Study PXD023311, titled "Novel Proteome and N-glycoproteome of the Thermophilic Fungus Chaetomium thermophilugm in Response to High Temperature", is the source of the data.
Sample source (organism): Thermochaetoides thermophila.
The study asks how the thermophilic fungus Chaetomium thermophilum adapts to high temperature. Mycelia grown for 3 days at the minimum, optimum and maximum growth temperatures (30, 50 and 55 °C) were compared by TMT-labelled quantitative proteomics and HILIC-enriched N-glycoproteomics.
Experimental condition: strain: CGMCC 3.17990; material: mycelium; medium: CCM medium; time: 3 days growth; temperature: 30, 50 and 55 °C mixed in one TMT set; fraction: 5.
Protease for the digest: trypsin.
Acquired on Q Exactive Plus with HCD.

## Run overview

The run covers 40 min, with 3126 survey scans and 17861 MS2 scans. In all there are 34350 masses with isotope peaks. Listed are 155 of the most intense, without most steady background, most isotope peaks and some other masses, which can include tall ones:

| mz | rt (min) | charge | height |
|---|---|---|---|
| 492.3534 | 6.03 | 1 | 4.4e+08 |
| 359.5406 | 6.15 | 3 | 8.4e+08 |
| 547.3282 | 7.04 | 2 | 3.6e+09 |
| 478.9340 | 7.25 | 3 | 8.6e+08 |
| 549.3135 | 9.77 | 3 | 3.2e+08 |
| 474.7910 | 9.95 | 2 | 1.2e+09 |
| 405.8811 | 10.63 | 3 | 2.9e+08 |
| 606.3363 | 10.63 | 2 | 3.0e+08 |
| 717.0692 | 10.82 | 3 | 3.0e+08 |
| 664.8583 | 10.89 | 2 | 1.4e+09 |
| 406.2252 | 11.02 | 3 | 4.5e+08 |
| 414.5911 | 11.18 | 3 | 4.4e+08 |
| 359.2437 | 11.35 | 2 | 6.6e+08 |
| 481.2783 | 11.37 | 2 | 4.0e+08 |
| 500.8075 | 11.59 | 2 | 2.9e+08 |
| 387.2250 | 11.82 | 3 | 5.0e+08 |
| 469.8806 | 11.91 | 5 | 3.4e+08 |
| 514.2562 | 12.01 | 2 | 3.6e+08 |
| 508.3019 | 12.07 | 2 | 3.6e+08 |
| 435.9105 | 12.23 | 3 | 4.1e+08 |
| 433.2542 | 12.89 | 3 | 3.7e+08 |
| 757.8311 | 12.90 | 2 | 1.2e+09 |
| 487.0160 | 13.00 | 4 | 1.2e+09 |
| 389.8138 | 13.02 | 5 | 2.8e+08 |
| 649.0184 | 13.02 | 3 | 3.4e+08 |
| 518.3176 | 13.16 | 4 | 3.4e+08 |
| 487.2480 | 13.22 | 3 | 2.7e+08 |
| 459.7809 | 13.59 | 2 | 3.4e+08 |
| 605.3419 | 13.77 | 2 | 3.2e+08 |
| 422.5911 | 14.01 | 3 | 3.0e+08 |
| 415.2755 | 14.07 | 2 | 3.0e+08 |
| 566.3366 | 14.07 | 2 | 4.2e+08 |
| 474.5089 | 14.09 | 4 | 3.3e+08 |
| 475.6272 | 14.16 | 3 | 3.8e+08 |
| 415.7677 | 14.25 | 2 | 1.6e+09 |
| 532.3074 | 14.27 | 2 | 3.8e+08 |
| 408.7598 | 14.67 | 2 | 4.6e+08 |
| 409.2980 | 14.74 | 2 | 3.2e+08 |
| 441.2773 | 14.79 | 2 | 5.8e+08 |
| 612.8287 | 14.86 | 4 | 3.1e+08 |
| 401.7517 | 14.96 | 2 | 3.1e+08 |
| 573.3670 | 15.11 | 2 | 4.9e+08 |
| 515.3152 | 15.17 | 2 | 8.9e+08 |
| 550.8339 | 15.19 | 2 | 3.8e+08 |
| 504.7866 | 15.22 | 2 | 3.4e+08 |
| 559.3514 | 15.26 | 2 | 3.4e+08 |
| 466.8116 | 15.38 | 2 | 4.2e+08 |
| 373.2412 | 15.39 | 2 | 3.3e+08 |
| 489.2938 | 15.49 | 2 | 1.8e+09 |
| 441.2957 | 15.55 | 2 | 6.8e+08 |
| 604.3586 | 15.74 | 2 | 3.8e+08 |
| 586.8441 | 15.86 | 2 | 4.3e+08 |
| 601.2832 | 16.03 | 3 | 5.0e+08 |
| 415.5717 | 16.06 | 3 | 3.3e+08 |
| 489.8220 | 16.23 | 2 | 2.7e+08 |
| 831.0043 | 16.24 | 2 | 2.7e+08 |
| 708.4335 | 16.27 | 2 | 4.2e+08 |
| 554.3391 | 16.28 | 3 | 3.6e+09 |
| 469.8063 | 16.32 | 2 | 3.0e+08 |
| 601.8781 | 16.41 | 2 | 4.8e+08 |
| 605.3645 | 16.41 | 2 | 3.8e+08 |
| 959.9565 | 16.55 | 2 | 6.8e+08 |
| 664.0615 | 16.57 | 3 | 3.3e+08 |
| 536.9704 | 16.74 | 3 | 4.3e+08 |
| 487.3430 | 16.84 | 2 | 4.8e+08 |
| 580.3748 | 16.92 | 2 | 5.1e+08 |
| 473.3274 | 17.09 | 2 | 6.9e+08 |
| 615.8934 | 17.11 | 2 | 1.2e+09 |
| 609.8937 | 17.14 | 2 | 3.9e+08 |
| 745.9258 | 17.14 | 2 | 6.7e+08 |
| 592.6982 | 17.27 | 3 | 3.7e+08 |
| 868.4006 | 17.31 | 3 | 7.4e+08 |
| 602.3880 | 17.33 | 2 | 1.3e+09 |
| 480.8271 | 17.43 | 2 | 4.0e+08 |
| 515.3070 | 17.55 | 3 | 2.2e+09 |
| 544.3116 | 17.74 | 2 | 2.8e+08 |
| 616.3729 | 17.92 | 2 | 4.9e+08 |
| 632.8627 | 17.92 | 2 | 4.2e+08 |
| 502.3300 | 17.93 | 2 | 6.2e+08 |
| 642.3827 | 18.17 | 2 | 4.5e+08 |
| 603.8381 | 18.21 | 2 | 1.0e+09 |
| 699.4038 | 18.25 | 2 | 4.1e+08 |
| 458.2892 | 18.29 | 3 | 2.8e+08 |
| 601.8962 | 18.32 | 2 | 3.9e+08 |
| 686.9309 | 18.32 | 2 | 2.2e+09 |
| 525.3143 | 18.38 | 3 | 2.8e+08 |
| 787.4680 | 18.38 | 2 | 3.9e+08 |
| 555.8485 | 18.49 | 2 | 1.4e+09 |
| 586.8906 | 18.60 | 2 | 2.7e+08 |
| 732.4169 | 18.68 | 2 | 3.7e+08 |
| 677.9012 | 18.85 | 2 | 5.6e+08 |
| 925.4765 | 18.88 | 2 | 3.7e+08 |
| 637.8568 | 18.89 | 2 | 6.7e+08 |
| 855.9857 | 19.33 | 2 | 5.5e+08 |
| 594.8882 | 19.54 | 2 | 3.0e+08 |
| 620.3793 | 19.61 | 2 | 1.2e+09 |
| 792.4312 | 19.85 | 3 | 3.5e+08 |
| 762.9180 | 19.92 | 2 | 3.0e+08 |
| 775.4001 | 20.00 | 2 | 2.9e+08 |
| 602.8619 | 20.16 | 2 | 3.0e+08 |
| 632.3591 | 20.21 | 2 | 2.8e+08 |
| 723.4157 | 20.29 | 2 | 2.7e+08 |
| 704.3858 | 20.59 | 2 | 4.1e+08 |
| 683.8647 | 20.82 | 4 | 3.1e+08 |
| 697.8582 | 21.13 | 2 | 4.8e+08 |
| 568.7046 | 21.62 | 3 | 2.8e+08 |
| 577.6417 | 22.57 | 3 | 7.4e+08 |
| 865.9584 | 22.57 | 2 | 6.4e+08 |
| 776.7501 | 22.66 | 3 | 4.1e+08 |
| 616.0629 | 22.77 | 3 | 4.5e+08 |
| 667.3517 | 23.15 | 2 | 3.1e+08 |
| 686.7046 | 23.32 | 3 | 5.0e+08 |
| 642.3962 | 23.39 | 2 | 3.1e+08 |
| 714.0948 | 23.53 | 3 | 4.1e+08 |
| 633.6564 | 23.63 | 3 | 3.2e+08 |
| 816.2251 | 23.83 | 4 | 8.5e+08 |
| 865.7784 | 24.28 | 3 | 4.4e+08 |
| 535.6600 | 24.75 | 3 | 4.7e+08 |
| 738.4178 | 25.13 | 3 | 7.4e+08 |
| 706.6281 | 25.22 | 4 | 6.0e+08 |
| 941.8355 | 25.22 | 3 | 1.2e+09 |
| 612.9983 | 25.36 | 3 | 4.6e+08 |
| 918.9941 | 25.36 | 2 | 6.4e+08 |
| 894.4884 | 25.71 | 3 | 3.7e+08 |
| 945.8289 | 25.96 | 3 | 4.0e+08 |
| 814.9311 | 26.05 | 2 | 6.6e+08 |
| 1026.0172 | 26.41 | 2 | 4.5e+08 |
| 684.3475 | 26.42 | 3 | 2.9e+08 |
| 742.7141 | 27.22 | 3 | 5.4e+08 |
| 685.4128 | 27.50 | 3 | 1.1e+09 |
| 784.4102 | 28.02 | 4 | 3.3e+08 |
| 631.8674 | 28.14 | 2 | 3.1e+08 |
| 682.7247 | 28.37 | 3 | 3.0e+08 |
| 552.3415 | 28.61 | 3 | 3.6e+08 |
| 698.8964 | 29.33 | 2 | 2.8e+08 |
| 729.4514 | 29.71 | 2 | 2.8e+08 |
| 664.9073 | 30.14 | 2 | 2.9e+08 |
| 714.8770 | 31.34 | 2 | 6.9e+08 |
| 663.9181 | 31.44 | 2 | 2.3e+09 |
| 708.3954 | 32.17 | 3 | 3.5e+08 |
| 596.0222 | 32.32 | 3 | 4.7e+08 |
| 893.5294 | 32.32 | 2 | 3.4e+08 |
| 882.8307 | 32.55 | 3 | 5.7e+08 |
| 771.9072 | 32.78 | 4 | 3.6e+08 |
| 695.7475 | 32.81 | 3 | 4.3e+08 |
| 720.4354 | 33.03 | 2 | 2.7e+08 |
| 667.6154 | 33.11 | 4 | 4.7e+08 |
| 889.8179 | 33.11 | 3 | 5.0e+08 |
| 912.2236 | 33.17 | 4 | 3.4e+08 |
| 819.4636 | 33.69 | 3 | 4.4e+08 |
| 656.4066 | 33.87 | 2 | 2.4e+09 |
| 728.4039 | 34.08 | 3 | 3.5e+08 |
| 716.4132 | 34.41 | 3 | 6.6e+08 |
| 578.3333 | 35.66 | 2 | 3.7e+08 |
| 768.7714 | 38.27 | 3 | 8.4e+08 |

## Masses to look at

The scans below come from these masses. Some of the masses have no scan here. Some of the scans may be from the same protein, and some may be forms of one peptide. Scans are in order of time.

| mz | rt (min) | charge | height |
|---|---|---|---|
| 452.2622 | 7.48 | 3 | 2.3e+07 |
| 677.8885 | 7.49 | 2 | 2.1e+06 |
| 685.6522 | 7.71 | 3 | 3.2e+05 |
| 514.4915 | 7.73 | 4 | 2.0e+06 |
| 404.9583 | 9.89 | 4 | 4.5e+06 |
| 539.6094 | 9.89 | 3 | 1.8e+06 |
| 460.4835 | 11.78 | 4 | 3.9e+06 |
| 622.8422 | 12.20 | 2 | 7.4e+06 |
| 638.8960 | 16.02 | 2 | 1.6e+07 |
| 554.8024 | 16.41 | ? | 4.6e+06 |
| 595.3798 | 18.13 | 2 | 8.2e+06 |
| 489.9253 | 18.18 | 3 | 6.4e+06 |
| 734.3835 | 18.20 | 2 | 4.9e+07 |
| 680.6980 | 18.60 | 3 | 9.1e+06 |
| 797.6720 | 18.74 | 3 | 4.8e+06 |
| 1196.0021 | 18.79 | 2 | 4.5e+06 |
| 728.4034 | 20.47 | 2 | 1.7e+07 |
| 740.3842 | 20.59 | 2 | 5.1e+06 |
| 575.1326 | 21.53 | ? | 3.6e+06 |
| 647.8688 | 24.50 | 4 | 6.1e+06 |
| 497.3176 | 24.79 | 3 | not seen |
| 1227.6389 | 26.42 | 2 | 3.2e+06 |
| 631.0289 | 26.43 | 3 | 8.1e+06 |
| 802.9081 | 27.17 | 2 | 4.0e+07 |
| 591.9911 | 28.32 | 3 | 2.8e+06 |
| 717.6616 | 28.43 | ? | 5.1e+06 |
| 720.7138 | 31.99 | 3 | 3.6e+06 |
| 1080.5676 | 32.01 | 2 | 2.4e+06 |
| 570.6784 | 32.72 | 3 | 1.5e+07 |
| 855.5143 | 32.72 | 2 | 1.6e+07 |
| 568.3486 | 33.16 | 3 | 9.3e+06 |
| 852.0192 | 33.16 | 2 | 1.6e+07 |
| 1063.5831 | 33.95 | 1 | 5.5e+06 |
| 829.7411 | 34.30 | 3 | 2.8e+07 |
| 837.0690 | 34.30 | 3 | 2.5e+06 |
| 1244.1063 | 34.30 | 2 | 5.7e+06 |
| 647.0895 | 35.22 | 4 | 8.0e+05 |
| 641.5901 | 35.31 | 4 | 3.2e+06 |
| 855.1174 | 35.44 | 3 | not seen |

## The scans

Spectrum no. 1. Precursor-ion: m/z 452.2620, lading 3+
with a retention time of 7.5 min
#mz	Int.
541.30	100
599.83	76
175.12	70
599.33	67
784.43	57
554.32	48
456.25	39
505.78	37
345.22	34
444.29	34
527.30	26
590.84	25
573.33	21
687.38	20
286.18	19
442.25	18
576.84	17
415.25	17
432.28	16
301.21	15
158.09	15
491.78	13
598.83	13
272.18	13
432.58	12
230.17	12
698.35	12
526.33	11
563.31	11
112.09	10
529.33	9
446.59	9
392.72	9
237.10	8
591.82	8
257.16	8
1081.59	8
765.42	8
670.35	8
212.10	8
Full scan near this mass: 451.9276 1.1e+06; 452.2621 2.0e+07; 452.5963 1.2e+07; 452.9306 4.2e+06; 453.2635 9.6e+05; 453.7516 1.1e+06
Fragment ions: 112.09 (imm. R-NH3), 158.09 (y1-NH3), 175.12 (y1), 212.10 (PN internal), 230.17 (tag ion), 257.16 (y2-NH3), 286.18 (b3(2+)), 301.21 (b1), 345.22 (y3), 392.72 (y7(2+)), 415.25 (b2), 444.29 (y4), 446.59 (prec-NH3(3+)), 456.25 (b6(2+)), 505.78 (b7(2+)), 541.30 (b8(2+)), 554.32 (b3-NH3), 573.33 (y5), 590.84 (b9(2+)), 670.35 (y6-NH3), 687.38 (y6), 765.42 (b5-NH3), 784.43 (y7), 1081.59 (b8)
Candidates, best first:
#1 (tmt)-ANRPNEVAVR	very high

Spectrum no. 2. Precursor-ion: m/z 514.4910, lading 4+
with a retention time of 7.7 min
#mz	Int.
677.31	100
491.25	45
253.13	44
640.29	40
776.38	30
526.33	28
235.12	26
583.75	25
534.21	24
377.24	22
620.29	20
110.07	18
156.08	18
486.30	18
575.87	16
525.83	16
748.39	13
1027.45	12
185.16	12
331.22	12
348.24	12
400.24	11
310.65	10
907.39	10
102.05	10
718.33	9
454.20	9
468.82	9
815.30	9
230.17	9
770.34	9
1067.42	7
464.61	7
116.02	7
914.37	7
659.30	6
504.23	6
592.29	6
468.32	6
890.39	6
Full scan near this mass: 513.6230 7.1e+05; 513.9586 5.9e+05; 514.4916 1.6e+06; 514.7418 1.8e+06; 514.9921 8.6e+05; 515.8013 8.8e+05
Fragment ions: 102.05 (imm. E), 110.07 (imm. H), 156.08 (y1), 230.17 (tag ion), 235.12 (y2-H2O), 253.13 (y2), 331.22 (b1), 454.20 (y7(2+)), 491.25 (b2), 504.23 (y4), 534.21 (y8(2+)), 583.75 (y9(2+)), 592.29 (a3), 620.29 (b3), 640.29 (y10(2+)), 659.30 (b4-H2O), 677.31 (b4), 718.33 (y12(2+)), 748.39 (a5), 770.34 (y6), 776.38 (b5), 907.39 (y7), 1067.42 (y8)
Candidates, best first:
#1 (tmt)-TC(cam)EGVLVC(cam)HEHNHPH	very high

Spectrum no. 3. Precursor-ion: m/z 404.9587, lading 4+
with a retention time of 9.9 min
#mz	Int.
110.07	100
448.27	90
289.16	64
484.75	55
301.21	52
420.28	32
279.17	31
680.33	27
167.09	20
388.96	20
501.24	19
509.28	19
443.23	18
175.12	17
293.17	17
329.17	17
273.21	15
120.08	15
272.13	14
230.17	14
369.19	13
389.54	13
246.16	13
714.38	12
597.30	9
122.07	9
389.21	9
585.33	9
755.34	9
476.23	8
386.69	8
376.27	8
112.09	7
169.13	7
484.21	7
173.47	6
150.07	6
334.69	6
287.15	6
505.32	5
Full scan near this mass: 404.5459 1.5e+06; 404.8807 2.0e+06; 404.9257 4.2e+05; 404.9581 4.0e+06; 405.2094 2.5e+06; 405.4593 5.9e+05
Fragment ions: 110.07 (imm. H), 112.09 (imm. R-NH3), 120.08 (imm. F), 175.12 (y1), 230.17 (tag ion), 272.13 (y2-NH3), 273.21 (a1), 289.16 (y2), 293.17 (b3(2+)), 301.21 (b1), 329.17 (y5(2+)), 369.19 (DRP internal), 386.69 (y6(2+)), 388.96 (prec-CH4SO(4+)), 389.21 (prec-CH4SO(4+) 13C), 420.28 (a2), 443.23 (y7(2+)), 448.27 (b2), 484.21 (y4-NH3), 501.24 (y4), 585.33 (b3), 755.34 (y6-NH3)
Candidates, best first:
#1 (tmt)-AFHM(ox)LDRPDNR	very high

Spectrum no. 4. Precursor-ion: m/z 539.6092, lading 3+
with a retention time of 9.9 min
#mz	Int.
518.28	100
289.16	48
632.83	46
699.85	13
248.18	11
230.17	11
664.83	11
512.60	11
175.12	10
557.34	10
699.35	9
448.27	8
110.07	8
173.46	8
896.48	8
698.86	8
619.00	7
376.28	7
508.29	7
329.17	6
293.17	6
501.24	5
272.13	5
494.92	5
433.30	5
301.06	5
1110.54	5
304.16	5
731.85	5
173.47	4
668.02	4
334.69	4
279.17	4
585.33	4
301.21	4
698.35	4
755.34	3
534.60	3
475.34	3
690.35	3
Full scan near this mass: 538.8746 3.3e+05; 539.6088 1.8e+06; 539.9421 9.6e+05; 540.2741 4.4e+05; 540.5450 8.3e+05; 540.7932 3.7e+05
The same neutral mass as scan 3, in a different charge state and at about the same time. Recurring here: that scan's b1, b2, b3, b3(2+), y1, y2, y4 and y5(2+).
Fragment ions: 110.07 (imm. H), 175.12 (y1), 230.17 (tag ion), 272.13 (y2-NH3), 289.16 (y2), 293.17 (b3(2+)), 301.21 (b1), 329.17 (y5(2+)), 448.27 (b2), 501.24 (y4), 518.28 (prec-CH4SO(3+)), 557.34 (a3), 585.33 (b3), 664.83 (b9(2+)), 755.34 (y6-NH3), 896.48 (b6-CH4SO)
Candidates, best first:
#1 (tmt)-AFHM(ox)LDRPDNR	very high

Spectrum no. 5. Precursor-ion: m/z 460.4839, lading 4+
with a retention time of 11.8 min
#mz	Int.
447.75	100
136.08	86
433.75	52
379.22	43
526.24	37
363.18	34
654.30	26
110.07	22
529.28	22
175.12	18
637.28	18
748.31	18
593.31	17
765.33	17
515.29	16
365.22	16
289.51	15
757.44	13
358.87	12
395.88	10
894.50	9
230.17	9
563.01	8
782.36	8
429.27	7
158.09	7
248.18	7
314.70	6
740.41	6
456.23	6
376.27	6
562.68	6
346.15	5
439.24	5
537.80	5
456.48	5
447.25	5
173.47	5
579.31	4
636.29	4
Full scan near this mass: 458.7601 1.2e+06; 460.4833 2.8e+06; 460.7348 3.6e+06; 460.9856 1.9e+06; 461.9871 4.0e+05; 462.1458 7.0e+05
Fragment ions: 110.07 (imm. H), 136.08 (imm. Y), 158.09 (y1-NH3), 175.12 (y1), 230.17 (tag ion), 314.70 (b3(2+)), 346.15 (y3-NH3), 363.18 (y3), 379.22 (b4(2+)), 395.88 (b7(3+)), 439.24 (b5-NH3(2+)), 447.75 (b5(2+)), 456.23 (prec-NH3(4+)), 456.48 (prec-NH3(4+) 13C), 526.24 (y4), 529.28 (b6(2+)), 593.31 (b7(2+)), 637.28 (y5-NH3), 654.30 (y5), 740.41 (b4-NH3), 757.44 (b4), 765.33 (y6-NH3), 782.36 (y6), 894.50 (b5)
Candidates, best first:
#1 (tmt)-RLEEHYQQYGMR	very high

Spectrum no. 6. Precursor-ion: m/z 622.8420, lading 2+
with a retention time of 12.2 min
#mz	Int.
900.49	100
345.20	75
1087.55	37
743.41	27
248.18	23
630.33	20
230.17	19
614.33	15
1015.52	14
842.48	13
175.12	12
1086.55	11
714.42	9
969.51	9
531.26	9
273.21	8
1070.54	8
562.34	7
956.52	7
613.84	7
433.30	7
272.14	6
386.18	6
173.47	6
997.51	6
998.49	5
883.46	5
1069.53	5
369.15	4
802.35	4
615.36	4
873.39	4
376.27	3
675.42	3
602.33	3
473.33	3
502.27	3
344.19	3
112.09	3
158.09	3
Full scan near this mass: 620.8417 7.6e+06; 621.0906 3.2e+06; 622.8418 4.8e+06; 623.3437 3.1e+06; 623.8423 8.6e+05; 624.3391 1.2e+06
Fragment ions: 112.09 (imm. R-NH3), 158.09 (y1-NH3), 175.12 (y1), 230.17 (tag ion), 272.14 (y2-NH3), 345.20 (b1), 386.18 (y3-NH3), 502.27 (y4), 531.26 (b3), 602.33 (a4), 613.84 (prec-H2O(2+)), 614.33 (prec-NH3(2+)), 615.36 (y5), 630.33 (b4), 714.42 (y6), 743.41 (b5), 842.48 (b6), 883.46 (y8-NH3), 900.49 (y8), 956.52 (b7)
Candidates, best first:
#1 (tmt)-N(deam)GEVIVNNR	very high

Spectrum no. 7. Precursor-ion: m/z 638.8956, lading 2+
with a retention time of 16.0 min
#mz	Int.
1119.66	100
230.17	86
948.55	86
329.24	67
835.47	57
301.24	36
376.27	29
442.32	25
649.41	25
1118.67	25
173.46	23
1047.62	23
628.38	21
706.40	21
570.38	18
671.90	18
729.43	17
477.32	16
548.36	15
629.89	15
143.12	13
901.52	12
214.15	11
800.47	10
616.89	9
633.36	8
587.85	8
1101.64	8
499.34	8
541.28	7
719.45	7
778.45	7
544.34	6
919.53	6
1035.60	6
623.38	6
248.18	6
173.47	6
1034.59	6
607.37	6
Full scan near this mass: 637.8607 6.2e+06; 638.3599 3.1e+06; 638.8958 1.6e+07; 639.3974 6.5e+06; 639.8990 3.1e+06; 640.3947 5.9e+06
Fragment ions: 230.17 (tag ion), 301.24 (a1), 329.24 (b1), 376.27 (y1), 442.32 (b2), 477.32 (y2), 499.34 (b3), 548.36 (y3), 628.38 (b4), 629.89 (prec-H2O(2+)), 649.41 (y4), 729.43 (b5), 778.45 (y5), 800.47 (b6), 835.47 (y6), 901.52 (b7), 948.55 (y7)
Candidates, best first:
#1 (tmt)-VLGETATK(tmt)	very high

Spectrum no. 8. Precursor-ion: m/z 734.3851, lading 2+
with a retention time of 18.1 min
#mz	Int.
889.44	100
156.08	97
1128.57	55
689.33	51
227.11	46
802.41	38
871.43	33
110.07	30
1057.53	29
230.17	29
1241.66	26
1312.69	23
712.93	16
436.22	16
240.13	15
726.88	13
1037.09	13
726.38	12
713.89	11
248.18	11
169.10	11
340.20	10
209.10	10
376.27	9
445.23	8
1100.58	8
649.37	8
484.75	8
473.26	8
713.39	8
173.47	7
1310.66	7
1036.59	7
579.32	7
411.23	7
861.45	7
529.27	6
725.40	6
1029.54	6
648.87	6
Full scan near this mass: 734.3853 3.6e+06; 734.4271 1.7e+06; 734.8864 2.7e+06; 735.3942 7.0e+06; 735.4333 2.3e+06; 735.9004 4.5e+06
Fragment ions: 110.07 (imm. H), 156.08 (y1), 169.10 (PA internal), 209.10 (y2-H2O), 227.11 (y2), 230.17 (tag ion), 240.13 (PAA internal), 340.20 (y3), 411.23 (y4), 473.26 (b2), 579.32 (y6), 689.33 (b4), 802.41 (b5), 861.45 (a6), 871.43 (b6-H2O), 889.44 (b6), 1029.54 (a8), 1057.53 (b8), 1100.58 (a9), 1128.57 (b9), 1241.66 (b10), 1312.69 (b11)
Candidates, best first:
#1 (tmt)-NETDLSPAALAH	very high

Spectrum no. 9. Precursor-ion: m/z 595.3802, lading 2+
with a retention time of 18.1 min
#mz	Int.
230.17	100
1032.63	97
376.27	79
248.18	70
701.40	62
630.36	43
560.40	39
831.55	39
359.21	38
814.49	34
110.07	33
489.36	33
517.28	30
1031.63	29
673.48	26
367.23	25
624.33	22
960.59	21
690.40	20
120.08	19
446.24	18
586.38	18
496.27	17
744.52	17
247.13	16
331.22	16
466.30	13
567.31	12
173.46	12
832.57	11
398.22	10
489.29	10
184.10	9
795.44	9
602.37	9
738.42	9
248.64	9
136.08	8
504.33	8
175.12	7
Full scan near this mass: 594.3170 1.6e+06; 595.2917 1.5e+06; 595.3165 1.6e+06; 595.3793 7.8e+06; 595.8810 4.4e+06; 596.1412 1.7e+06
Fragment ions: 230.17 (tag ion), 331.22 (a1), 359.21 (b1), 376.27 (y1), 446.24 (b2), 489.29 (a3), 489.36 (y2), 517.28 (b3), 560.40 (y3), 586.38 (prec-H2O(2+)), 602.37 (a4), 630.36 (b4), 673.48 (y4), 701.40 (b5), 744.52 (y5), 814.49 (b6), 831.55 (y6)
Candidates, best first:
#1 (tmt)-ESALAIK(tmt)	very high

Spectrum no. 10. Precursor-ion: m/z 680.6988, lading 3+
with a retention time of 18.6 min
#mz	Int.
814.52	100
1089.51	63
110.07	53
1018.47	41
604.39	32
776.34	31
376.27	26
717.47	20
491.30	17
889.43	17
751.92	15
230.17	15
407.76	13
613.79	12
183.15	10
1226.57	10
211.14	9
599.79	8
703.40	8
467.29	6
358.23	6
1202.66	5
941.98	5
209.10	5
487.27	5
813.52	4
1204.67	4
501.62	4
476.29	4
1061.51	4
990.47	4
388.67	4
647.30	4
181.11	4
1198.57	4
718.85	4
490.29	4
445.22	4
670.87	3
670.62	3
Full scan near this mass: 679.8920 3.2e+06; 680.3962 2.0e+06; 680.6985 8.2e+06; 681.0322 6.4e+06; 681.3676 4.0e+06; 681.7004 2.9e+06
Fragment ions: 110.07 (imm. H), 181.11 (AH-CO internal), 183.15 (PL-CO internal), 209.10 (AH internal), 211.14 (PL internal), 230.17 (tag ion), 358.23 (b1), 376.27 (y1), 407.76 (y5(2+)), 467.29 (y6-H2O(2+)), 476.29 (y6(2+)), 487.27 (b2), 491.30 (y2), 604.39 (y3), 613.79 (b8(2+)), 647.30 (b3), 717.47 (y4), 718.85 (b10(2+)), 776.34 (b4), 814.52 (y5), 889.43 (b5), 990.47 (a6), 1018.47 (b6), 1061.51 (a7), 1089.51 (b7), 1198.57 (a8), 1226.57 (b8)
Candidates, best first:
#1 (tmt)-QEC(cam)EIEAHPLLDK(tmt)	very high

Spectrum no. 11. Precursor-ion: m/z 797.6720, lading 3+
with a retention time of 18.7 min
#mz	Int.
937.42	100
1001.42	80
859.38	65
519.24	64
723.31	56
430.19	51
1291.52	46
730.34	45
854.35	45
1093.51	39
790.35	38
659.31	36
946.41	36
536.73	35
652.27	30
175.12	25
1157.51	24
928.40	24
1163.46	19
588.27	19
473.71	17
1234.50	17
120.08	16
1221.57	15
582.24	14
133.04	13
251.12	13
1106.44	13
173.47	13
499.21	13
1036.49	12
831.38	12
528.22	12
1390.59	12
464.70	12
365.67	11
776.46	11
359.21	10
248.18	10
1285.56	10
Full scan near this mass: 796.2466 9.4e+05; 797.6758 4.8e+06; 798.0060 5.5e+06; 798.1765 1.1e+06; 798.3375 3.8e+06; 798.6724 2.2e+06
Fragment ions: 120.08 (imm. F), 133.04 (imm. C(cam)), 175.12 (y1), 359.21 (b1), 519.24 (b2), 588.27 (y5-CH4SO), 652.27 (y5), 659.31 (y6-CH4SO), 723.31 (y6), 730.34 (b4), 790.35 (y7-CH4SO), 831.38 (a5), 854.35 (y7), 859.38 (b5), 928.40 (b6-H2O), 937.42 (y8-CH4SO), 946.41 (b6), 1001.42 (y8), 1036.49 (y9-CH4SO), 1093.51 (y10-CH4SO), 1106.44 (b7), 1157.51 (y10), 1163.46 (b8), 1221.57 (y12-CH4SO), 1234.50 (b9), 1285.56 (y12), 1291.52 (b10), 1390.59 (b11)
Candidates, best first:
#1 (tmt)-EC(cam)PNESC(cam)GAGVFMASM(ox)QDR	very high

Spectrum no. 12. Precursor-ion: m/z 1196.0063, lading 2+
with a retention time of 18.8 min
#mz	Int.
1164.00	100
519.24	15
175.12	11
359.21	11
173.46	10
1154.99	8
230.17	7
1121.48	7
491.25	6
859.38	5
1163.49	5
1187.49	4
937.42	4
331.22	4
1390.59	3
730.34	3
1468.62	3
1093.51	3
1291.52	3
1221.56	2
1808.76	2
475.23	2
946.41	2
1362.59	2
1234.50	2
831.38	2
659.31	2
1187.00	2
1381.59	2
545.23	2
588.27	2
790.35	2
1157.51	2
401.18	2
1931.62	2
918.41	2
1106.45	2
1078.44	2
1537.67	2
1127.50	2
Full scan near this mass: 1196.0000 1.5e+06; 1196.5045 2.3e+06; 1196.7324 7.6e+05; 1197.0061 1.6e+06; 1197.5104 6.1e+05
Same neutral mass as scan 11, at another charge and at about the same time. Shared peaks include that scan's b5, b6, b7, b9, b10, b11, y1 and y10.
Fragment ions: 175.12 (y1), 230.17 (tag ion), 331.22 (a1), 359.21 (b1), 401.18 (y3-NH3), 491.25 (a2), 519.24 (b2), 588.27 (y5-CH4SO), 659.31 (y6-CH4SO), 730.34 (b4), 790.35 (y7-CH4SO), 831.38 (a5), 859.38 (b5), 918.41 (a6), 937.42 (y8-CH4SO), 946.41 (b6), 1078.44 (a7), 1093.51 (y10-CH4SO), 1106.45 (b7), 1157.51 (y10), 1164.00 (prec-CH4SO(2+)), 1187.00 (prec-H2O(2+)), 1187.49 (prec-NH3(2+)), 1221.56 (y12-CH4SO), 1234.50 (b9), 1291.52 (b10), 1362.59 (a11), 1381.59 (y13-CH4SO), 1390.59 (b11), 1468.62 (y14-CH4SO), 1537.67 (b12), 1808.76 (b15-H2O)
Candidates, best first:
#1 (tmt)-EC(cam)PNESC(cam)GAGVFMASM(ox)QDR	low
#2 (tmt)-EC(cam)PNESC(cam)GAGVFM(ox)ASMQDR	low
The fragments leave the site open.

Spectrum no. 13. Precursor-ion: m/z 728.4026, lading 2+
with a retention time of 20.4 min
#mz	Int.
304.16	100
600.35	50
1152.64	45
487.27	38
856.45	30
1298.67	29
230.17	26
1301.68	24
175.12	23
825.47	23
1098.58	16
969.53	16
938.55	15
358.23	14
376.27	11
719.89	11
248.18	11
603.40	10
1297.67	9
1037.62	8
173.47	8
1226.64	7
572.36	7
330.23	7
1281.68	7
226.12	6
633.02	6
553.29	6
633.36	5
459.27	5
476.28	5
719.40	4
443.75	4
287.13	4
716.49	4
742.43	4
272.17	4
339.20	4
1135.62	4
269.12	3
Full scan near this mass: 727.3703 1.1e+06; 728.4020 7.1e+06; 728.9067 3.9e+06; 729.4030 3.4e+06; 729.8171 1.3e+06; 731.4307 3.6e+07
Fragment ions: 175.12 (y1), 226.12 (PQ internal), 230.17 (tag ion), 287.13 (y2-NH3), 304.16 (y2), 330.23 (a1), 339.20 (LPQ internal), 358.23 (b1), 459.27 (a2), 487.27 (b2), 553.29 (PQLVD internal), 572.36 (a3), 600.35 (b3), 719.40 (prec-H2O(2+)), 719.89 (prec-NH3(2+)), 825.47 (b5), 856.45 (y7), 938.55 (b6), 969.53 (y8), 1037.62 (b7), 1098.58 (y9), 1135.62 (b8-NH3), 1152.64 (b8), 1281.68 (b9)
Candidates, best first:
#1 (tmt)-QELPQLVDER	very high

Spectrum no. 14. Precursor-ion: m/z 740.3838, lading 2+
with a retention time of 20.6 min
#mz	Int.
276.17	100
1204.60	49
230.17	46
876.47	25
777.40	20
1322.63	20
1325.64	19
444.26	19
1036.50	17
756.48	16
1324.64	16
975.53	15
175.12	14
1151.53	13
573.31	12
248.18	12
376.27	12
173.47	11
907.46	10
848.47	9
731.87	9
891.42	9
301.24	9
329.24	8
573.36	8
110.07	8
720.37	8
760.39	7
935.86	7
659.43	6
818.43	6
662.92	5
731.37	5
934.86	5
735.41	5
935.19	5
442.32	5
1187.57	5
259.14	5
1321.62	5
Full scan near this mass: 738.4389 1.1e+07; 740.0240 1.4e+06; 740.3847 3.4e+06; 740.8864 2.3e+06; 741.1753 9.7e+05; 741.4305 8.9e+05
Fragment ions: 175.12 (y1), 230.17 (tag ion), 259.14 (y2-NH3), 276.17 (y2), 301.24 (a1), 329.24 (b1), 444.26 (b2), 573.31 (b3), 720.37 (b4), 731.37 (prec-H2O(2+)), 731.87 (prec-NH3(2+)), 760.39 (y7), 777.40 (b5), 848.47 (a6), 876.47 (b6), 907.46 (y8), 975.53 (b7), 1036.50 (y9), 1151.53 (y10), 1187.57 (b9-NH3), 1204.60 (b9)
Candidates, best first:
#1 (tmt)-VDEFGVVNDTR	very high

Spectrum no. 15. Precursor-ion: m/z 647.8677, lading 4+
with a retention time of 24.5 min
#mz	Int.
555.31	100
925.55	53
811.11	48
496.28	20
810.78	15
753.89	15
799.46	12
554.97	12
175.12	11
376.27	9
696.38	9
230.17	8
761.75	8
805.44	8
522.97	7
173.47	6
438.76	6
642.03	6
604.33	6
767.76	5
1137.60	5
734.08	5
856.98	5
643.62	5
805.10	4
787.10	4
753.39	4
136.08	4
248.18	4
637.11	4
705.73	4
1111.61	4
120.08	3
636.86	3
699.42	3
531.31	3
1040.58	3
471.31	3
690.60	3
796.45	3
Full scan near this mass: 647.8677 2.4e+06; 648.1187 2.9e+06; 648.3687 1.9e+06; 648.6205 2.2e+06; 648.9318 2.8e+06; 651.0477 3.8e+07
Fragment ions: 120.08 (imm. F), 136.08 (imm. Y), 175.12 (y1), 230.17 (tag ion), 438.76 (b4(2+)), 496.28 (b5(2+)), 555.31 (b9(3+)), 604.33 (b10(3+)), 642.03 (b11(3+)), 696.38 (b12(3+)), 699.42 (y9(2+)), 734.08 (b13(3+)), 767.76 (b14(3+)), 799.46 (y11(2+)), 856.98 (y12(2+)), 925.55 (y7), 1040.58 (y8)
Candidates, best first:
#1 (tmt)-SSK(tmt)DDAEK(tmt)N(deam)FIYLTIR	very high

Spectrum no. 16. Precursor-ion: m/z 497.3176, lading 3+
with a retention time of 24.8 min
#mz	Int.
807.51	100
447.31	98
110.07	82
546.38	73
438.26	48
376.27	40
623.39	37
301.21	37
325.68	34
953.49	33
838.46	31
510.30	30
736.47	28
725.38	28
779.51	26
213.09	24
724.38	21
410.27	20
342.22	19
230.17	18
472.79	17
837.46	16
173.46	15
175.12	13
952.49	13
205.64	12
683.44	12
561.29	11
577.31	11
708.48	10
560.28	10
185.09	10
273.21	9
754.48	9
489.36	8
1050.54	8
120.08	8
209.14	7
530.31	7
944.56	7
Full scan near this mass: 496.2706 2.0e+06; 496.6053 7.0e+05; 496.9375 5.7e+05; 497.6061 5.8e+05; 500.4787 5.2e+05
Fragment ions: -
Candidates, best first: no confident match

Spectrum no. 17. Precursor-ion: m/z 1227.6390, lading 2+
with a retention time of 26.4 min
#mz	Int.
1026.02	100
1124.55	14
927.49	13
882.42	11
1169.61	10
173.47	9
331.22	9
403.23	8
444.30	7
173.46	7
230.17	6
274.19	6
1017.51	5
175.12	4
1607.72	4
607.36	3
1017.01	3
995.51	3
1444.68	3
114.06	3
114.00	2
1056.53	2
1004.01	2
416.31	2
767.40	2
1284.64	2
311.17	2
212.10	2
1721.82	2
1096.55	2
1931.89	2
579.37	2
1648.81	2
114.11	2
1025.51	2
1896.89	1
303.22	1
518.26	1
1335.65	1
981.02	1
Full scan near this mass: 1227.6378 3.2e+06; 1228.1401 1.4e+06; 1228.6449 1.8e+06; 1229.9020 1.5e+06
Fragment ions: -
Candidates, best first: no peptide assigned

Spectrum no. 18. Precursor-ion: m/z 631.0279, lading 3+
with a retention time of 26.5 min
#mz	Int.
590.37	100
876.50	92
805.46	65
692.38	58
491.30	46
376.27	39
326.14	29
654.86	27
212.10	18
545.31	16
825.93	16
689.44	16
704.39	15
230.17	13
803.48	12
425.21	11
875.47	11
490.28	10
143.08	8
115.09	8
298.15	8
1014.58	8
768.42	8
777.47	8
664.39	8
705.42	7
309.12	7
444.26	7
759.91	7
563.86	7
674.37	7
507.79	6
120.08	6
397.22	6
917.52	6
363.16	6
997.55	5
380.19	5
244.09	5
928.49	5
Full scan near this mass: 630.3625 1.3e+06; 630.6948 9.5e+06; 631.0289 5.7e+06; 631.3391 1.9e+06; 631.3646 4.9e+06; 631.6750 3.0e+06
Fragment ions: 120.08 (imm. F), 212.10 (PN internal), 230.17 (tag ion), 326.14 (PNN internal), 376.27 (y1), 425.21 (PNNV internal), 444.26 (b2), 491.30 (y2), 507.79 (y7(2+)), 545.31 (b3), 590.37 (y3), 664.39 (y10-H2O(2+)), 674.37 (b4-H2O), 689.44 (y4), 692.38 (b4), 777.47 (a5), 803.48 (y5), 805.46 (b5), 876.50 (b6), 917.52 (y6), 997.55 (y7-NH3), 1014.58 (y7)
Candidates, best first:
#1 (tmt)-DVTFLAPNNVVDK(tmt) selected as M+1	very high

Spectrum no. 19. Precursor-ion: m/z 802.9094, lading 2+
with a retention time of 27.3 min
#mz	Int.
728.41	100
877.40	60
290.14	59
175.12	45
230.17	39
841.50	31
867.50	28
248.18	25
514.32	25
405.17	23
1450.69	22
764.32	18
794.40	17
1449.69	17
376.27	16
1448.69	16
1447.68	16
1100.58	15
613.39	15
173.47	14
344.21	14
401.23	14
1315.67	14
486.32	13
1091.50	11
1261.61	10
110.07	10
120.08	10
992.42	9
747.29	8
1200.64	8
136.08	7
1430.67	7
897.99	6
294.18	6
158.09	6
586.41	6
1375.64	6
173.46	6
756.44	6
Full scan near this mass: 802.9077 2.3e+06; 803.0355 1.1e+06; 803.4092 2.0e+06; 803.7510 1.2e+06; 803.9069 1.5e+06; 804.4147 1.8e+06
Fragment ions: 120.08 (imm. F), 158.09 (y1-NH3), 175.12 (y1), 230.17 (tag ion), 290.14 (y2), 344.21 (b1), 401.23 (b2), 405.17 (y3), 486.32 (a3), 514.32 (b3), 613.39 (b4), 728.41 (b5), 747.29 (y6-NH3), 764.32 (y6), 794.40 (prec-NH3(2+)), 841.50 (b6), 877.40 (y7), 992.42 (y8), 1091.50 (y9), 1200.64 (b9), 1261.61 (y11), 1315.67 (b10)
Candidates, best first:
#1 (tmt)-NGIVDLPFDDDR	very high

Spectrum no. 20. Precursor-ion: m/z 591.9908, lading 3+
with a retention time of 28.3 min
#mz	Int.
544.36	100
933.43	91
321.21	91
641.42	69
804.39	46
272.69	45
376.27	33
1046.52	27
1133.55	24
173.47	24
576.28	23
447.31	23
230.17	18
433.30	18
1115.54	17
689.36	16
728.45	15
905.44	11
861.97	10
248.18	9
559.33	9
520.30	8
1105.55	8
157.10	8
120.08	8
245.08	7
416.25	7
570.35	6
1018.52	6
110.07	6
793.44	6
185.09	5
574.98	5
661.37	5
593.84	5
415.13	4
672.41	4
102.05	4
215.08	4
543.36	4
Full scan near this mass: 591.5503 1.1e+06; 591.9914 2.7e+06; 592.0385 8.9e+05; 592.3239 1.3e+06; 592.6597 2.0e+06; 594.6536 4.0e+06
Fragment ions: 102.05 (imm. E), 157.10 (SP-CO internal), 185.09 (SP internal), 230.17 (tag ion), 245.08 (DE internal), 272.69 (y3(2+)), 321.21 (y4(2+)), 376.27 (y1), 416.25 (b1), 447.31 (y2), 544.36 (y3), 576.28 (b2), 641.42 (y4), 661.37 (a3), 689.36 (b3), 728.45 (y5), 804.39 (b4), 905.44 (a5), 933.43 (b5), 1018.52 (a6), 1046.52 (b6), 1105.55 (a7), 1115.54 (b7-H2O), 1133.55 (b7)
Candidates, best first:
#1 (tmt)-WC(cam)IDELSPPAK(tmt)	very high

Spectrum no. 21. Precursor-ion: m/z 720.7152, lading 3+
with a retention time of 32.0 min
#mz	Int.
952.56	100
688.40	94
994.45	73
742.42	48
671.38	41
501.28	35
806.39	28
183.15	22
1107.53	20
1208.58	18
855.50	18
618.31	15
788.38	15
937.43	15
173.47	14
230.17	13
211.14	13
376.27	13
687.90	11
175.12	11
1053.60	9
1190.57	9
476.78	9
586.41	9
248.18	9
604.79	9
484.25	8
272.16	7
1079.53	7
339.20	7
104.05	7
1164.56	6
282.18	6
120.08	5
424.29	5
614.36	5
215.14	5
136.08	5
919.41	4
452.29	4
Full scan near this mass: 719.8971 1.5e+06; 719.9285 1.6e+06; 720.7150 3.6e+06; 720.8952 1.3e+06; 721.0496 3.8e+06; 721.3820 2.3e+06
Fragment ions: 104.05 (imm. M), 175.12 (y1), 183.15 (PL-CO internal), 211.14 (PL internal), 215.14 (LT internal), 230.17 (tag ion), 272.16 (GLT internal), 282.18 (PLA internal), 339.20 (PLAG internal), 452.29 (PLAGL internal), 476.78 (y10(2+)), 484.25 (y5-NH3), 501.28 (y5), 614.36 (y6), 618.31 (b3), 671.38 (y7), 742.42 (y8), 788.38 (b5-H2O), 806.39 (b5), 855.50 (y9), 919.41 (b6-H2O), 937.43 (b6), 952.56 (y10), 994.45 (b7), 1053.60 (y11), 1079.53 (a8), 1107.53 (b8), 1190.57 (b9-H2O), 1208.58 (b9)
Candidates, best first:
#1 (tmt)-SWDTSMGLTPLAGLPGATR	very high

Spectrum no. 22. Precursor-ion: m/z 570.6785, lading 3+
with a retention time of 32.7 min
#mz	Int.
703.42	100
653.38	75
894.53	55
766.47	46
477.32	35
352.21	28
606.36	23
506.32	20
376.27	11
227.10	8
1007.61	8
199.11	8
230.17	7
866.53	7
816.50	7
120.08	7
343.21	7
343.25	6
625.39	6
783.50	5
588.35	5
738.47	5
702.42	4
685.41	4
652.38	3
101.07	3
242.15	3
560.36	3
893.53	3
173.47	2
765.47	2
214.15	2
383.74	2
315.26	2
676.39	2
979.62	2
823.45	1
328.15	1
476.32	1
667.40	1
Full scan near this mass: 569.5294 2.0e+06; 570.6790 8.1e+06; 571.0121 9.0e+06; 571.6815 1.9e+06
Fragment ions: 101.07 (imm. Q), 120.08 (imm. F), 199.11 (PE-CO internal), 214.15 (IQ-CO internal), 227.10 (PE internal), 230.17 (tag ion), 242.15 (IQ internal), 315.26 (a1), 328.15 (PET internal), 343.21 (y4-H2O(2+)), 343.25 (b1), 352.21 (y4(2+)), 376.27 (y1), 477.32 (y2), 506.32 (b2), 588.35 (y3-H2O), 606.36 (y3), 625.39 (a3), 653.38 (b3), 685.41 (y4-H2O), 703.42 (y4), 738.47 (a4), 766.47 (b4), 816.50 (y5), 866.53 (a5), 894.53 (b5), 979.62 (a6), 1007.61 (b6)
Candidates, best first:
#1 (tmt)-LYFIQLPETK(tmt)	very high

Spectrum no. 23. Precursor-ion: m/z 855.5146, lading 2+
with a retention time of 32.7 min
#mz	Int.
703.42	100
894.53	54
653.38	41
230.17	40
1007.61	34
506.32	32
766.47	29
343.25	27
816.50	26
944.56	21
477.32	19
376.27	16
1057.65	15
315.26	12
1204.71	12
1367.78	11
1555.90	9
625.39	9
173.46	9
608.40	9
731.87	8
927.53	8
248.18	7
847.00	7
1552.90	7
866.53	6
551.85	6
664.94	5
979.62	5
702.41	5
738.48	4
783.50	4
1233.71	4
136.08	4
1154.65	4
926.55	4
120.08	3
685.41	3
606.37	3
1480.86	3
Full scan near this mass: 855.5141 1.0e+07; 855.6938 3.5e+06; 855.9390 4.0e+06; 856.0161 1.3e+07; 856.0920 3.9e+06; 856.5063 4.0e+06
Same neutral mass as scan 22, at another charge and at about the same time. Recurring here: scan 22's b4, b5, b6, y1, y2, y3, y4 and y5.
Fragment ions: 120.08 (imm. F), 136.08 (imm. Y), 230.17 (tag ion), 315.26 (a1), 343.25 (b1), 376.27 (y1), 477.32 (y2), 506.32 (b2), 606.37 (y3), 625.39 (a3), 653.38 (b3), 685.41 (y4-H2O), 703.42 (y4), 738.48 (a4), 766.47 (b4), 816.50 (y5), 847.00 (prec-NH3(2+)), 866.53 (a5), 894.53 (b5), 926.55 (y6-H2O), 927.53 (y6-NH3), 944.56 (y6), 979.62 (a6), 1007.61 (b6), 1057.65 (y7), 1204.71 (y8), 1233.71 (b8), 1367.78 (y9)
Candidates, best first:
#1 (tmt)-LYFIQLPETK(tmt)	very high

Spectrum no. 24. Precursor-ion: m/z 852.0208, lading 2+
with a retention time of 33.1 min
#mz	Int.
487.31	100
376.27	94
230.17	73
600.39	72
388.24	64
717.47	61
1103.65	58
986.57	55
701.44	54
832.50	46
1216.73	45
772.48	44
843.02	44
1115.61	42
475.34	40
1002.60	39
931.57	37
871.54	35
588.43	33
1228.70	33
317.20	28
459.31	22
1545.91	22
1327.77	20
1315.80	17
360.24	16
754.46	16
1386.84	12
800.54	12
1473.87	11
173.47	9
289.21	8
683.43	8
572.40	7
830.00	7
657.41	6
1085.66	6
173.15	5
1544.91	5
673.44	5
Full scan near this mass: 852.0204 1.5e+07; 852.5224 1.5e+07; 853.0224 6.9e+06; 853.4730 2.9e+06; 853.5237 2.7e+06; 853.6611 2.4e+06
Fragment ions: 230.17 (tag ion), 289.21 (a1), 317.20 (b1), 360.24 (a2), 376.27 (y1), 388.24 (b2), 459.31 (a3), 475.34 (y2), 487.31 (b3), 572.40 (a4), 588.43 (y3), 600.39 (b4), 673.44 (a5), 683.43 (b5-H2O), 701.44 (b5), 717.47 (y4), 754.46 (b6-H2O), 772.48 (b6), 832.50 (y5), 843.02 (prec-H2O(2+)), 871.54 (b7), 931.57 (y6), 986.57 (b8), 1002.60 (y7), 1103.65 (y8), 1115.61 (b9), 1216.73 (y9), 1228.70 (b10), 1315.80 (y10), 1327.77 (b11), 1386.84 (y11)
Candidates, best first:
#1 (tmt)-SAVLTAVDELVK(tmt)	very high

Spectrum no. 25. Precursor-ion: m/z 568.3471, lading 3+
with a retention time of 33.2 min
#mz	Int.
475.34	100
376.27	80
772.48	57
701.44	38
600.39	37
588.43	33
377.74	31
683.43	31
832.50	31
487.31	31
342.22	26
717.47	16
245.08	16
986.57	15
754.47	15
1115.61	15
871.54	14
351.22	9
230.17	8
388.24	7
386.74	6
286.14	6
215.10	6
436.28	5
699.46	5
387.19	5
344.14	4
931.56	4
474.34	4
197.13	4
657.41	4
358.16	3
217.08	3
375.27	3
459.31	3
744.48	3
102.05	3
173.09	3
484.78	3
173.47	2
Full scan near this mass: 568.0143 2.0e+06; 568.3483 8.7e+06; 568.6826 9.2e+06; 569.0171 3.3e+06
The same neutral mass as scan 24, in a different charge state and at about the same time. Recurring here: that scan's b8, b9, y1, y2, y3, y4, y5 and y6.
Fragment ions: 102.05 (imm. E), 173.09 (TA internal), 215.10 (VD internal), 217.08 (DE-CO internal), 230.17 (tag ion), 245.08 (DE internal), 286.14 (AVD internal), 344.14 (VDE internal), 358.16 (DEL internal), 376.27 (y1), 387.19 (TAVD internal), 388.24 (b2), 459.31 (a3), 475.34 (y2), 487.31 (b3), 588.43 (y3), 600.39 (b4), 683.43 (b5-H2O), 699.46 (y4-H2O), 701.44 (b5), 717.47 (y4), 744.48 (a6), 754.47 (b6-H2O), 772.48 (b6), 832.50 (y5), 871.54 (b7), 931.56 (y6), 986.57 (b8), 1115.61 (b9)
Candidates, best first:
#1 (tmt)-SAVLTAVDELVK(tmt)	very high

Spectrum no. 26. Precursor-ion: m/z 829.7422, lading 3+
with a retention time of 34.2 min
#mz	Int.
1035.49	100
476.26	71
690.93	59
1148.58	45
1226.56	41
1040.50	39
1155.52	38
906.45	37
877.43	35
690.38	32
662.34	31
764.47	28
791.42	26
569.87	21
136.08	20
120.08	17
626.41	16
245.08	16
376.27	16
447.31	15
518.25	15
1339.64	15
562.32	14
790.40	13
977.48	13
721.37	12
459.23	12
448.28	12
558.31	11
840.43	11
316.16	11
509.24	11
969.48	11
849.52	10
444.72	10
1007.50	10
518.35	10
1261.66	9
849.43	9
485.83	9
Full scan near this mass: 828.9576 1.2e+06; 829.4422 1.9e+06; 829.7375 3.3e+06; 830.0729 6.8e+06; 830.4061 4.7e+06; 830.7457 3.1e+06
Fragment ions: 120.08 (imm. F), 136.08 (imm. Y), 245.08 (DE internal), 448.28 (b2), 459.23 (y4-NH3), 476.26 (y4), 562.32 (b3), 662.34 (y5), 690.38 (b4), 790.40 (y6), 791.42 (b5), 877.43 (y7), 906.45 (b6), 1007.50 (a7), 1035.49 (b7), 1040.50 (y8), 1148.58 (b8), 1155.52 (y9), 1226.56 (y10), 1261.66 (b9), 1339.64 (y11)
Candidates, best first:
#1 (tmt)-AFNQTDELLADYSQWPFGR	very high

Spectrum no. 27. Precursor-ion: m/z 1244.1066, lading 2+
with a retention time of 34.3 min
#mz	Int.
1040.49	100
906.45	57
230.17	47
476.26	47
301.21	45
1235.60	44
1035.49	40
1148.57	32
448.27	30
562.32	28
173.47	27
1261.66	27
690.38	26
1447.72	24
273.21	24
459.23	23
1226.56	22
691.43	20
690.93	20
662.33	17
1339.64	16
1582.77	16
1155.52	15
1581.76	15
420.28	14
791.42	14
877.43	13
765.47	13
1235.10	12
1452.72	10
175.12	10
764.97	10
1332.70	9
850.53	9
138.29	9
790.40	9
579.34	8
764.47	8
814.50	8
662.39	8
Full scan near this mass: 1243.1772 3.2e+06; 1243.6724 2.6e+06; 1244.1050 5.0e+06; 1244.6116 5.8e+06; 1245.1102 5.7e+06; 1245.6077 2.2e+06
The same neutral mass as scan 26, at another charge and at about the same time. Shared peaks include that scan's b9, y4, y6, y7, y8, y9, y10 and y11.
Fragment ions: 175.12 (y1), 230.17 (tag ion), 273.21 (a1), 301.21 (b1), 420.28 (a2), 448.27 (b2), 459.23 (y4-NH3), 476.26 (y4), 562.32 (b3), 690.38 (b4), 790.40 (y6), 791.42 (b5), 877.43 (y7), 906.45 (b6), 1035.49 (b7), 1040.49 (y8), 1148.57 (b8), 1155.52 (y9), 1226.56 (y10), 1235.10 (prec-H2O(2+)), 1235.60 (prec-NH3(2+)), 1261.66 (b9), 1332.70 (b10), 1339.64 (y11), 1447.72 (b11), 1452.72 (y12), 1581.76 (y13), 1582.77 (y13 13C)
Candidates, best first:
#1 (tmt)-AFNQTDELLADYSQWPFGR	very high

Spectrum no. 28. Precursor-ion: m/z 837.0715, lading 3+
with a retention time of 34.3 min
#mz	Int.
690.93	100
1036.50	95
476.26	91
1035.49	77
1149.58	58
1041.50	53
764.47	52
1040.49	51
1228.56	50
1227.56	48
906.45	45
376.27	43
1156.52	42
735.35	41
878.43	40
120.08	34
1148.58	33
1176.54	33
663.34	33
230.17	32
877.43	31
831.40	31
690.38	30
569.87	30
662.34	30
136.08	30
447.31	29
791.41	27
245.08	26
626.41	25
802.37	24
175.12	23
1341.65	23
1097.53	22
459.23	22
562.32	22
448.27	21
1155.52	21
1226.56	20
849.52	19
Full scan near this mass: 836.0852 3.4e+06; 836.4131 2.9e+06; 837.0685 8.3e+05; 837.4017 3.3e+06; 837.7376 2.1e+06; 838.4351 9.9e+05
Fragment ions: -
Candidates, best first: unidentified

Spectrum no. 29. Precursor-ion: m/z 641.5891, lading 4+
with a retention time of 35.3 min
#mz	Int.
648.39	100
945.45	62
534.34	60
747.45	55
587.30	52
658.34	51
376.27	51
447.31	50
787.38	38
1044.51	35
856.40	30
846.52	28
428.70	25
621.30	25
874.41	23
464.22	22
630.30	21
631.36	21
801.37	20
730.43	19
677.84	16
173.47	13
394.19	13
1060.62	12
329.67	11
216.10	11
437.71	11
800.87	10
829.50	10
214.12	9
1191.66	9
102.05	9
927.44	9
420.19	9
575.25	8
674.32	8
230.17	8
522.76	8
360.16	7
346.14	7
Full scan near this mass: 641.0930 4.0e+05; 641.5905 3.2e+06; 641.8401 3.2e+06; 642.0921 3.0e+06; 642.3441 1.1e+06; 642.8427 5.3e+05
Fragment ions: 102.05 (imm. E), 214.12 (VN internal), 216.10 (NT internal), 230.17 (tag ion), 346.14 (MDV internal), 360.16 (LMD internal), 376.27 (y1), 447.31 (y2), 534.34 (y3), 587.30 (b4), 631.36 (y4-NH3), 648.39 (y4), 658.34 (b5), 730.43 (y5-NH3), 747.45 (y5), 787.38 (b6), 829.50 (y6-NH3), 846.52 (y6), 856.40 (b7-H2O), 874.41 (b7), 927.44 (b8-H2O), 945.45 (b8), 1044.51 (b9), 1060.62 (y8), 1191.66 (y9)
Candidates, best first:
#1 (tmt)-EGGNAESAVNTLMDVVVNSAK(tmt)	very high

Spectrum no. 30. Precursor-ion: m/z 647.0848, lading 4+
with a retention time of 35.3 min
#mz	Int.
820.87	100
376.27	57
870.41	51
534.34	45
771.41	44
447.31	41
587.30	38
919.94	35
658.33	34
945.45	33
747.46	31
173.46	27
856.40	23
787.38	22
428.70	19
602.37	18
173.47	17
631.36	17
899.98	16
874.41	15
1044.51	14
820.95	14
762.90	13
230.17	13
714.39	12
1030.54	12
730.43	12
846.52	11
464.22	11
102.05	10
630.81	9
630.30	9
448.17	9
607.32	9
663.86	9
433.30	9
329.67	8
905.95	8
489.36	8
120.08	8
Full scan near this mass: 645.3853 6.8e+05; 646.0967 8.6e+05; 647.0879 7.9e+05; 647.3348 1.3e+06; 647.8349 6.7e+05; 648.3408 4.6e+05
Against scan 29, the neutral mass is about 21.98 Da heavier. The peaks in common include scan 29's b7, b8, b9, y1, y2, y3, y5 and y6.
Fragment ions: 102.05 (imm. E), 230.17 (tag ion), 376.27 (y1), 447.31 (y2), 534.34 (y3), 587.30 (b4), 607.32 (y9(2+)), 631.36 (y4-NH3), 658.33 (b5), 663.86 (y10(2+)), 714.39 (y11(2+)), 730.43 (y5-NH3), 747.46 (y5), 762.90 (y12-NH3(2+)), 771.41 (y12(2+)), 787.38 (b6), 820.95 (y13(2+)), 846.52 (y6), 856.40 (b7-H2O), 874.41 (b7), 899.98 (y15(2+)), 945.45 (b8), 1044.51 (b9)
Candidates, best first:
#1 (tmt)-EGGNAESAVNTLMDVVVNSAK(tmt) plus a sodium ion in place of a proton (+21.982 Da), site not determined	high

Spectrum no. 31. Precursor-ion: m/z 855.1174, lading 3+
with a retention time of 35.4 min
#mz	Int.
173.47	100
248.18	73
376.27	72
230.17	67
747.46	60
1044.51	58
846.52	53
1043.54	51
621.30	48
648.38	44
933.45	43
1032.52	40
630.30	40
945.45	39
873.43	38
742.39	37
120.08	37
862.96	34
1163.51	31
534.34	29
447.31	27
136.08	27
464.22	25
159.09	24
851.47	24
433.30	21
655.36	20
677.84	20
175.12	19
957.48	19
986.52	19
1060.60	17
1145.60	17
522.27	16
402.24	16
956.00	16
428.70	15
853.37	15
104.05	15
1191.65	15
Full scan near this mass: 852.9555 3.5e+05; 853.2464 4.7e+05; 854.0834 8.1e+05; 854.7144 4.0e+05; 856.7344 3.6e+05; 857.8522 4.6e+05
Same neutral mass as scan 29, in a different charge state and at about the same time. Recurring here: scan 29's y1, y2, y3, y4, y5, y6, y8 and y9.
Fragment ions: 104.05 (imm. M), 230.17 (tag ion), 376.27 (y1), 447.31 (y2), 534.34 (y3), 648.38 (y4), 747.46 (y5), 846.52 (y6), 945.45 (b8), 1044.51 (b9), 1060.60 (y8), 1191.65 (y9)
Candidates, best first:
#1 (tmt)-EGGNAESAVNTLMDVVVNSAK(tmt)	very high
Probable co-eluting peptide: (tmt)-TPAENMIGLFVMNAQSDDQVR, 3+, precursor 855.76. Ions: 175.12 (y1), 402.24 (y3), 742.39 (b5), 873.43 (b6), 1043.54 (b8), 1163.51 (y10)

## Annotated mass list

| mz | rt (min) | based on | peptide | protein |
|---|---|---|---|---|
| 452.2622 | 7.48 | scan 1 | (tmt)-ANRPNEVAVR | Uncharacterized protein (G0RXS0) |
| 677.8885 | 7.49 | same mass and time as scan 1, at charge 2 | (tmt)-ANRPNEVAVR | Uncharacterized protein (G0RXS0) |
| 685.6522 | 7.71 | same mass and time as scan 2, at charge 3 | (tmt)-TC(cam)EGVLVC(cam)HEHNHPH | Cleavage and polyadenylation specificity factor subunit 5 (G0S693) |
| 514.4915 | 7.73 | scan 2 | (tmt)-TC(cam)EGVLVC(cam)HEHNHPH | Cleavage and polyadenylation specificity factor subunit 5 (G0S693) |
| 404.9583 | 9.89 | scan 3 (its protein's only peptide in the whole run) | (tmt)-AFHM(ox)LDRPDNR | Uncharacterized protein (G0S382) (rests on one peptide) |
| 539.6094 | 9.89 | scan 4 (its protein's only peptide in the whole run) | (tmt)-AFHM(ox)LDRPDNR | Uncharacterized protein (G0S382) (rests on one peptide) |
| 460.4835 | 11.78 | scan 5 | (tmt)-RLEEHYQQYGMR | Cleavage and polyadenylation specificity factor subunit 5 (G0S693) |
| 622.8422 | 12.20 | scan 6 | (tmt)-N(deam)GEVIVNNR | Probable acetate kinase (G0S0H4) |
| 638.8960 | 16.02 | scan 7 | (tmt)-VLGETATK(tmt) | Uncharacterized protein (G0RXS0) |
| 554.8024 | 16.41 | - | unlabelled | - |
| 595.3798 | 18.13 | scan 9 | (tmt)-ESALAIK(tmt) | Uncharacterized protein (G0RXS0) |
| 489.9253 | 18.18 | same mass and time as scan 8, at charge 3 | (tmt)-NETDLSPAALAH | Proteasome subunit beta (G0SG52) |
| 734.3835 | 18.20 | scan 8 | (tmt)-NETDLSPAALAH | Proteasome subunit beta (G0SG52) |
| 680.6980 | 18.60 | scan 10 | (tmt)-QEC(cam)EIEAHPLLDK(tmt) | Uncharacterized protein (G0RXS0) |
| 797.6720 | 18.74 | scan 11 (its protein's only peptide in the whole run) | (tmt)-EC(cam)PNESC(cam)GAGVFMASM(ox)QDR | 40S ribosomal protein S27a-like protein (G0S2X5) (rests on one peptide) |
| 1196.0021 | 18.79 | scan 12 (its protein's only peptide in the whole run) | (tmt)-EC(cam)PNESC(cam)GAGVFMASM(ox)QDR (site uncertain) | 40S ribosomal protein S27a-like protein (G0S2X5) (rests on one peptide) |
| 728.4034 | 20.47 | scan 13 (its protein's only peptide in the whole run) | (tmt)-QELPQLVDER | K Homology domain-containing protein (G0S047) (rests on one peptide) |
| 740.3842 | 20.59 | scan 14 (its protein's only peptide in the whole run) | (tmt)-VDEFGVVNDTR | Bromo domain-containing protein (G0S1X6) (rests on one peptide) |
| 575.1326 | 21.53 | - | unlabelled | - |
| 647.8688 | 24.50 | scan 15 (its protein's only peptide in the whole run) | (tmt)-SSK(tmt)DDAEK(tmt)N(deam)FIYLTIR | Putative Co-chaperone protein (G0RY65) (rests on one peptide) |
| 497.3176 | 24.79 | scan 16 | unlabelled | - |
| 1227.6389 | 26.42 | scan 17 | unlabelled | - |
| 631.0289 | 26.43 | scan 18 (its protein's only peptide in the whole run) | (tmt)-DVTFLAPNNVVDK(tmt) selected as M+1 | Transcription initiation factor TFIID subunit 12 domain-containing protein (G0S2A1) (rests on one peptide) |
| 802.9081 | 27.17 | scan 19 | (tmt)-NGIVDLPFDDDR | Proteasome subunit beta (G0SG52) |
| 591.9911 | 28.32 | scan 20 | (tmt)-WC(cam)IDELSPPAK(tmt) | Probable acetate kinase (G0S0H4) |
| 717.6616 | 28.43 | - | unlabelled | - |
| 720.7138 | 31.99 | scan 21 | (tmt)-SWDTSMGLTPLAGLPGATR | Probable acetate kinase (G0S0H4) |
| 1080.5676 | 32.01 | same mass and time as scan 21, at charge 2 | (tmt)-SWDTSMGLTPLAGLPGATR | Probable acetate kinase (G0S0H4) |
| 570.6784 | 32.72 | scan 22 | (tmt)-LYFIQLPETK(tmt) | Cleavage and polyadenylation specificity factor subunit 5 (G0S693) |
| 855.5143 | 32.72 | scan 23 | (tmt)-LYFIQLPETK(tmt) | Cleavage and polyadenylation specificity factor subunit 5 (G0S693) |
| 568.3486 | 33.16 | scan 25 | (tmt)-SAVLTAVDELVK(tmt) | Uncharacterized protein (G0RXS0) |
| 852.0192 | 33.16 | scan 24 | (tmt)-SAVLTAVDELVK(tmt) | Uncharacterized protein (G0RXS0) |
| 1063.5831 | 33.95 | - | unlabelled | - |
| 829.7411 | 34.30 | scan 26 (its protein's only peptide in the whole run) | (tmt)-AFNQTDELLADYSQWPFGR | Vacuolar protein sorting-associated protein 74 (G0S2I8) (rests on one peptide) |
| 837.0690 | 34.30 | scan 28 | unlabelled | - |
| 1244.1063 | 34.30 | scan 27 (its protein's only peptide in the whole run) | (tmt)-AFNQTDELLADYSQWPFGR | Vacuolar protein sorting-associated protein 74 (G0S2I8) (rests on one peptide) |
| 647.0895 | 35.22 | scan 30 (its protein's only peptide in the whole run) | (tmt)-EGGNAESAVNTLMDVVVNSAK(tmt) and a sodium ion in place of a proton (+21.982 Da), position not fixed by the fragments | Dtdp-4-dehydrorhamnose reductase-like protein (G0S7S0) (rests on one peptide) |
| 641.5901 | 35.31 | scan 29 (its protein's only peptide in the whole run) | (tmt)-EGGNAESAVNTLMDVVVNSAK(tmt) | Dtdp-4-dehydrorhamnose reductase-like protein (G0S7S0) (rests on one peptide) |
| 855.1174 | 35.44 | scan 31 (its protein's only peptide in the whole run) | (tmt)-EGGNAESAVNTLMDVVVNSAK(tmt) | Dtdp-4-dehydrorhamnose reductase-like protein (G0S7S0) (rests on one peptide) |

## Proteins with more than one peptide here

- Scans 1, 7, 9, 10, 24 and 25: 5 peptides of Uncharacterized protein (CTHT_0000170, G0RXS0, Chaetomium thermophilum). These scans cover residues 66-77, 693-705, 770-779, 887-893 and 927-934 of its 1008 residues.
- Scans 2, 5, 22 and 23: 3 peptides of Cleavage and polyadenylation specificity factor subunit 5 (CTHT_0025930, G0S693, Chaetomium thermophilum). These scans cover residues 58-69, 71-85 and 171-180 of its 266 residues.
- Scans 6, 20 and 21: 3 peptides of Probable acetate kinase (CTHT_0010030, G0S0H4, Chaetomium thermophilum). These scans cover residues 51-59, 149-159 and 240-258 of its 431 residues.
- Scans 8 and 19: 2 peptides of Proteasome subunit beta (CTHT_0065060, G0SG52, Chaetomium thermophilum). These scans cover residues 50-61 and 166-177 of its 256 residues.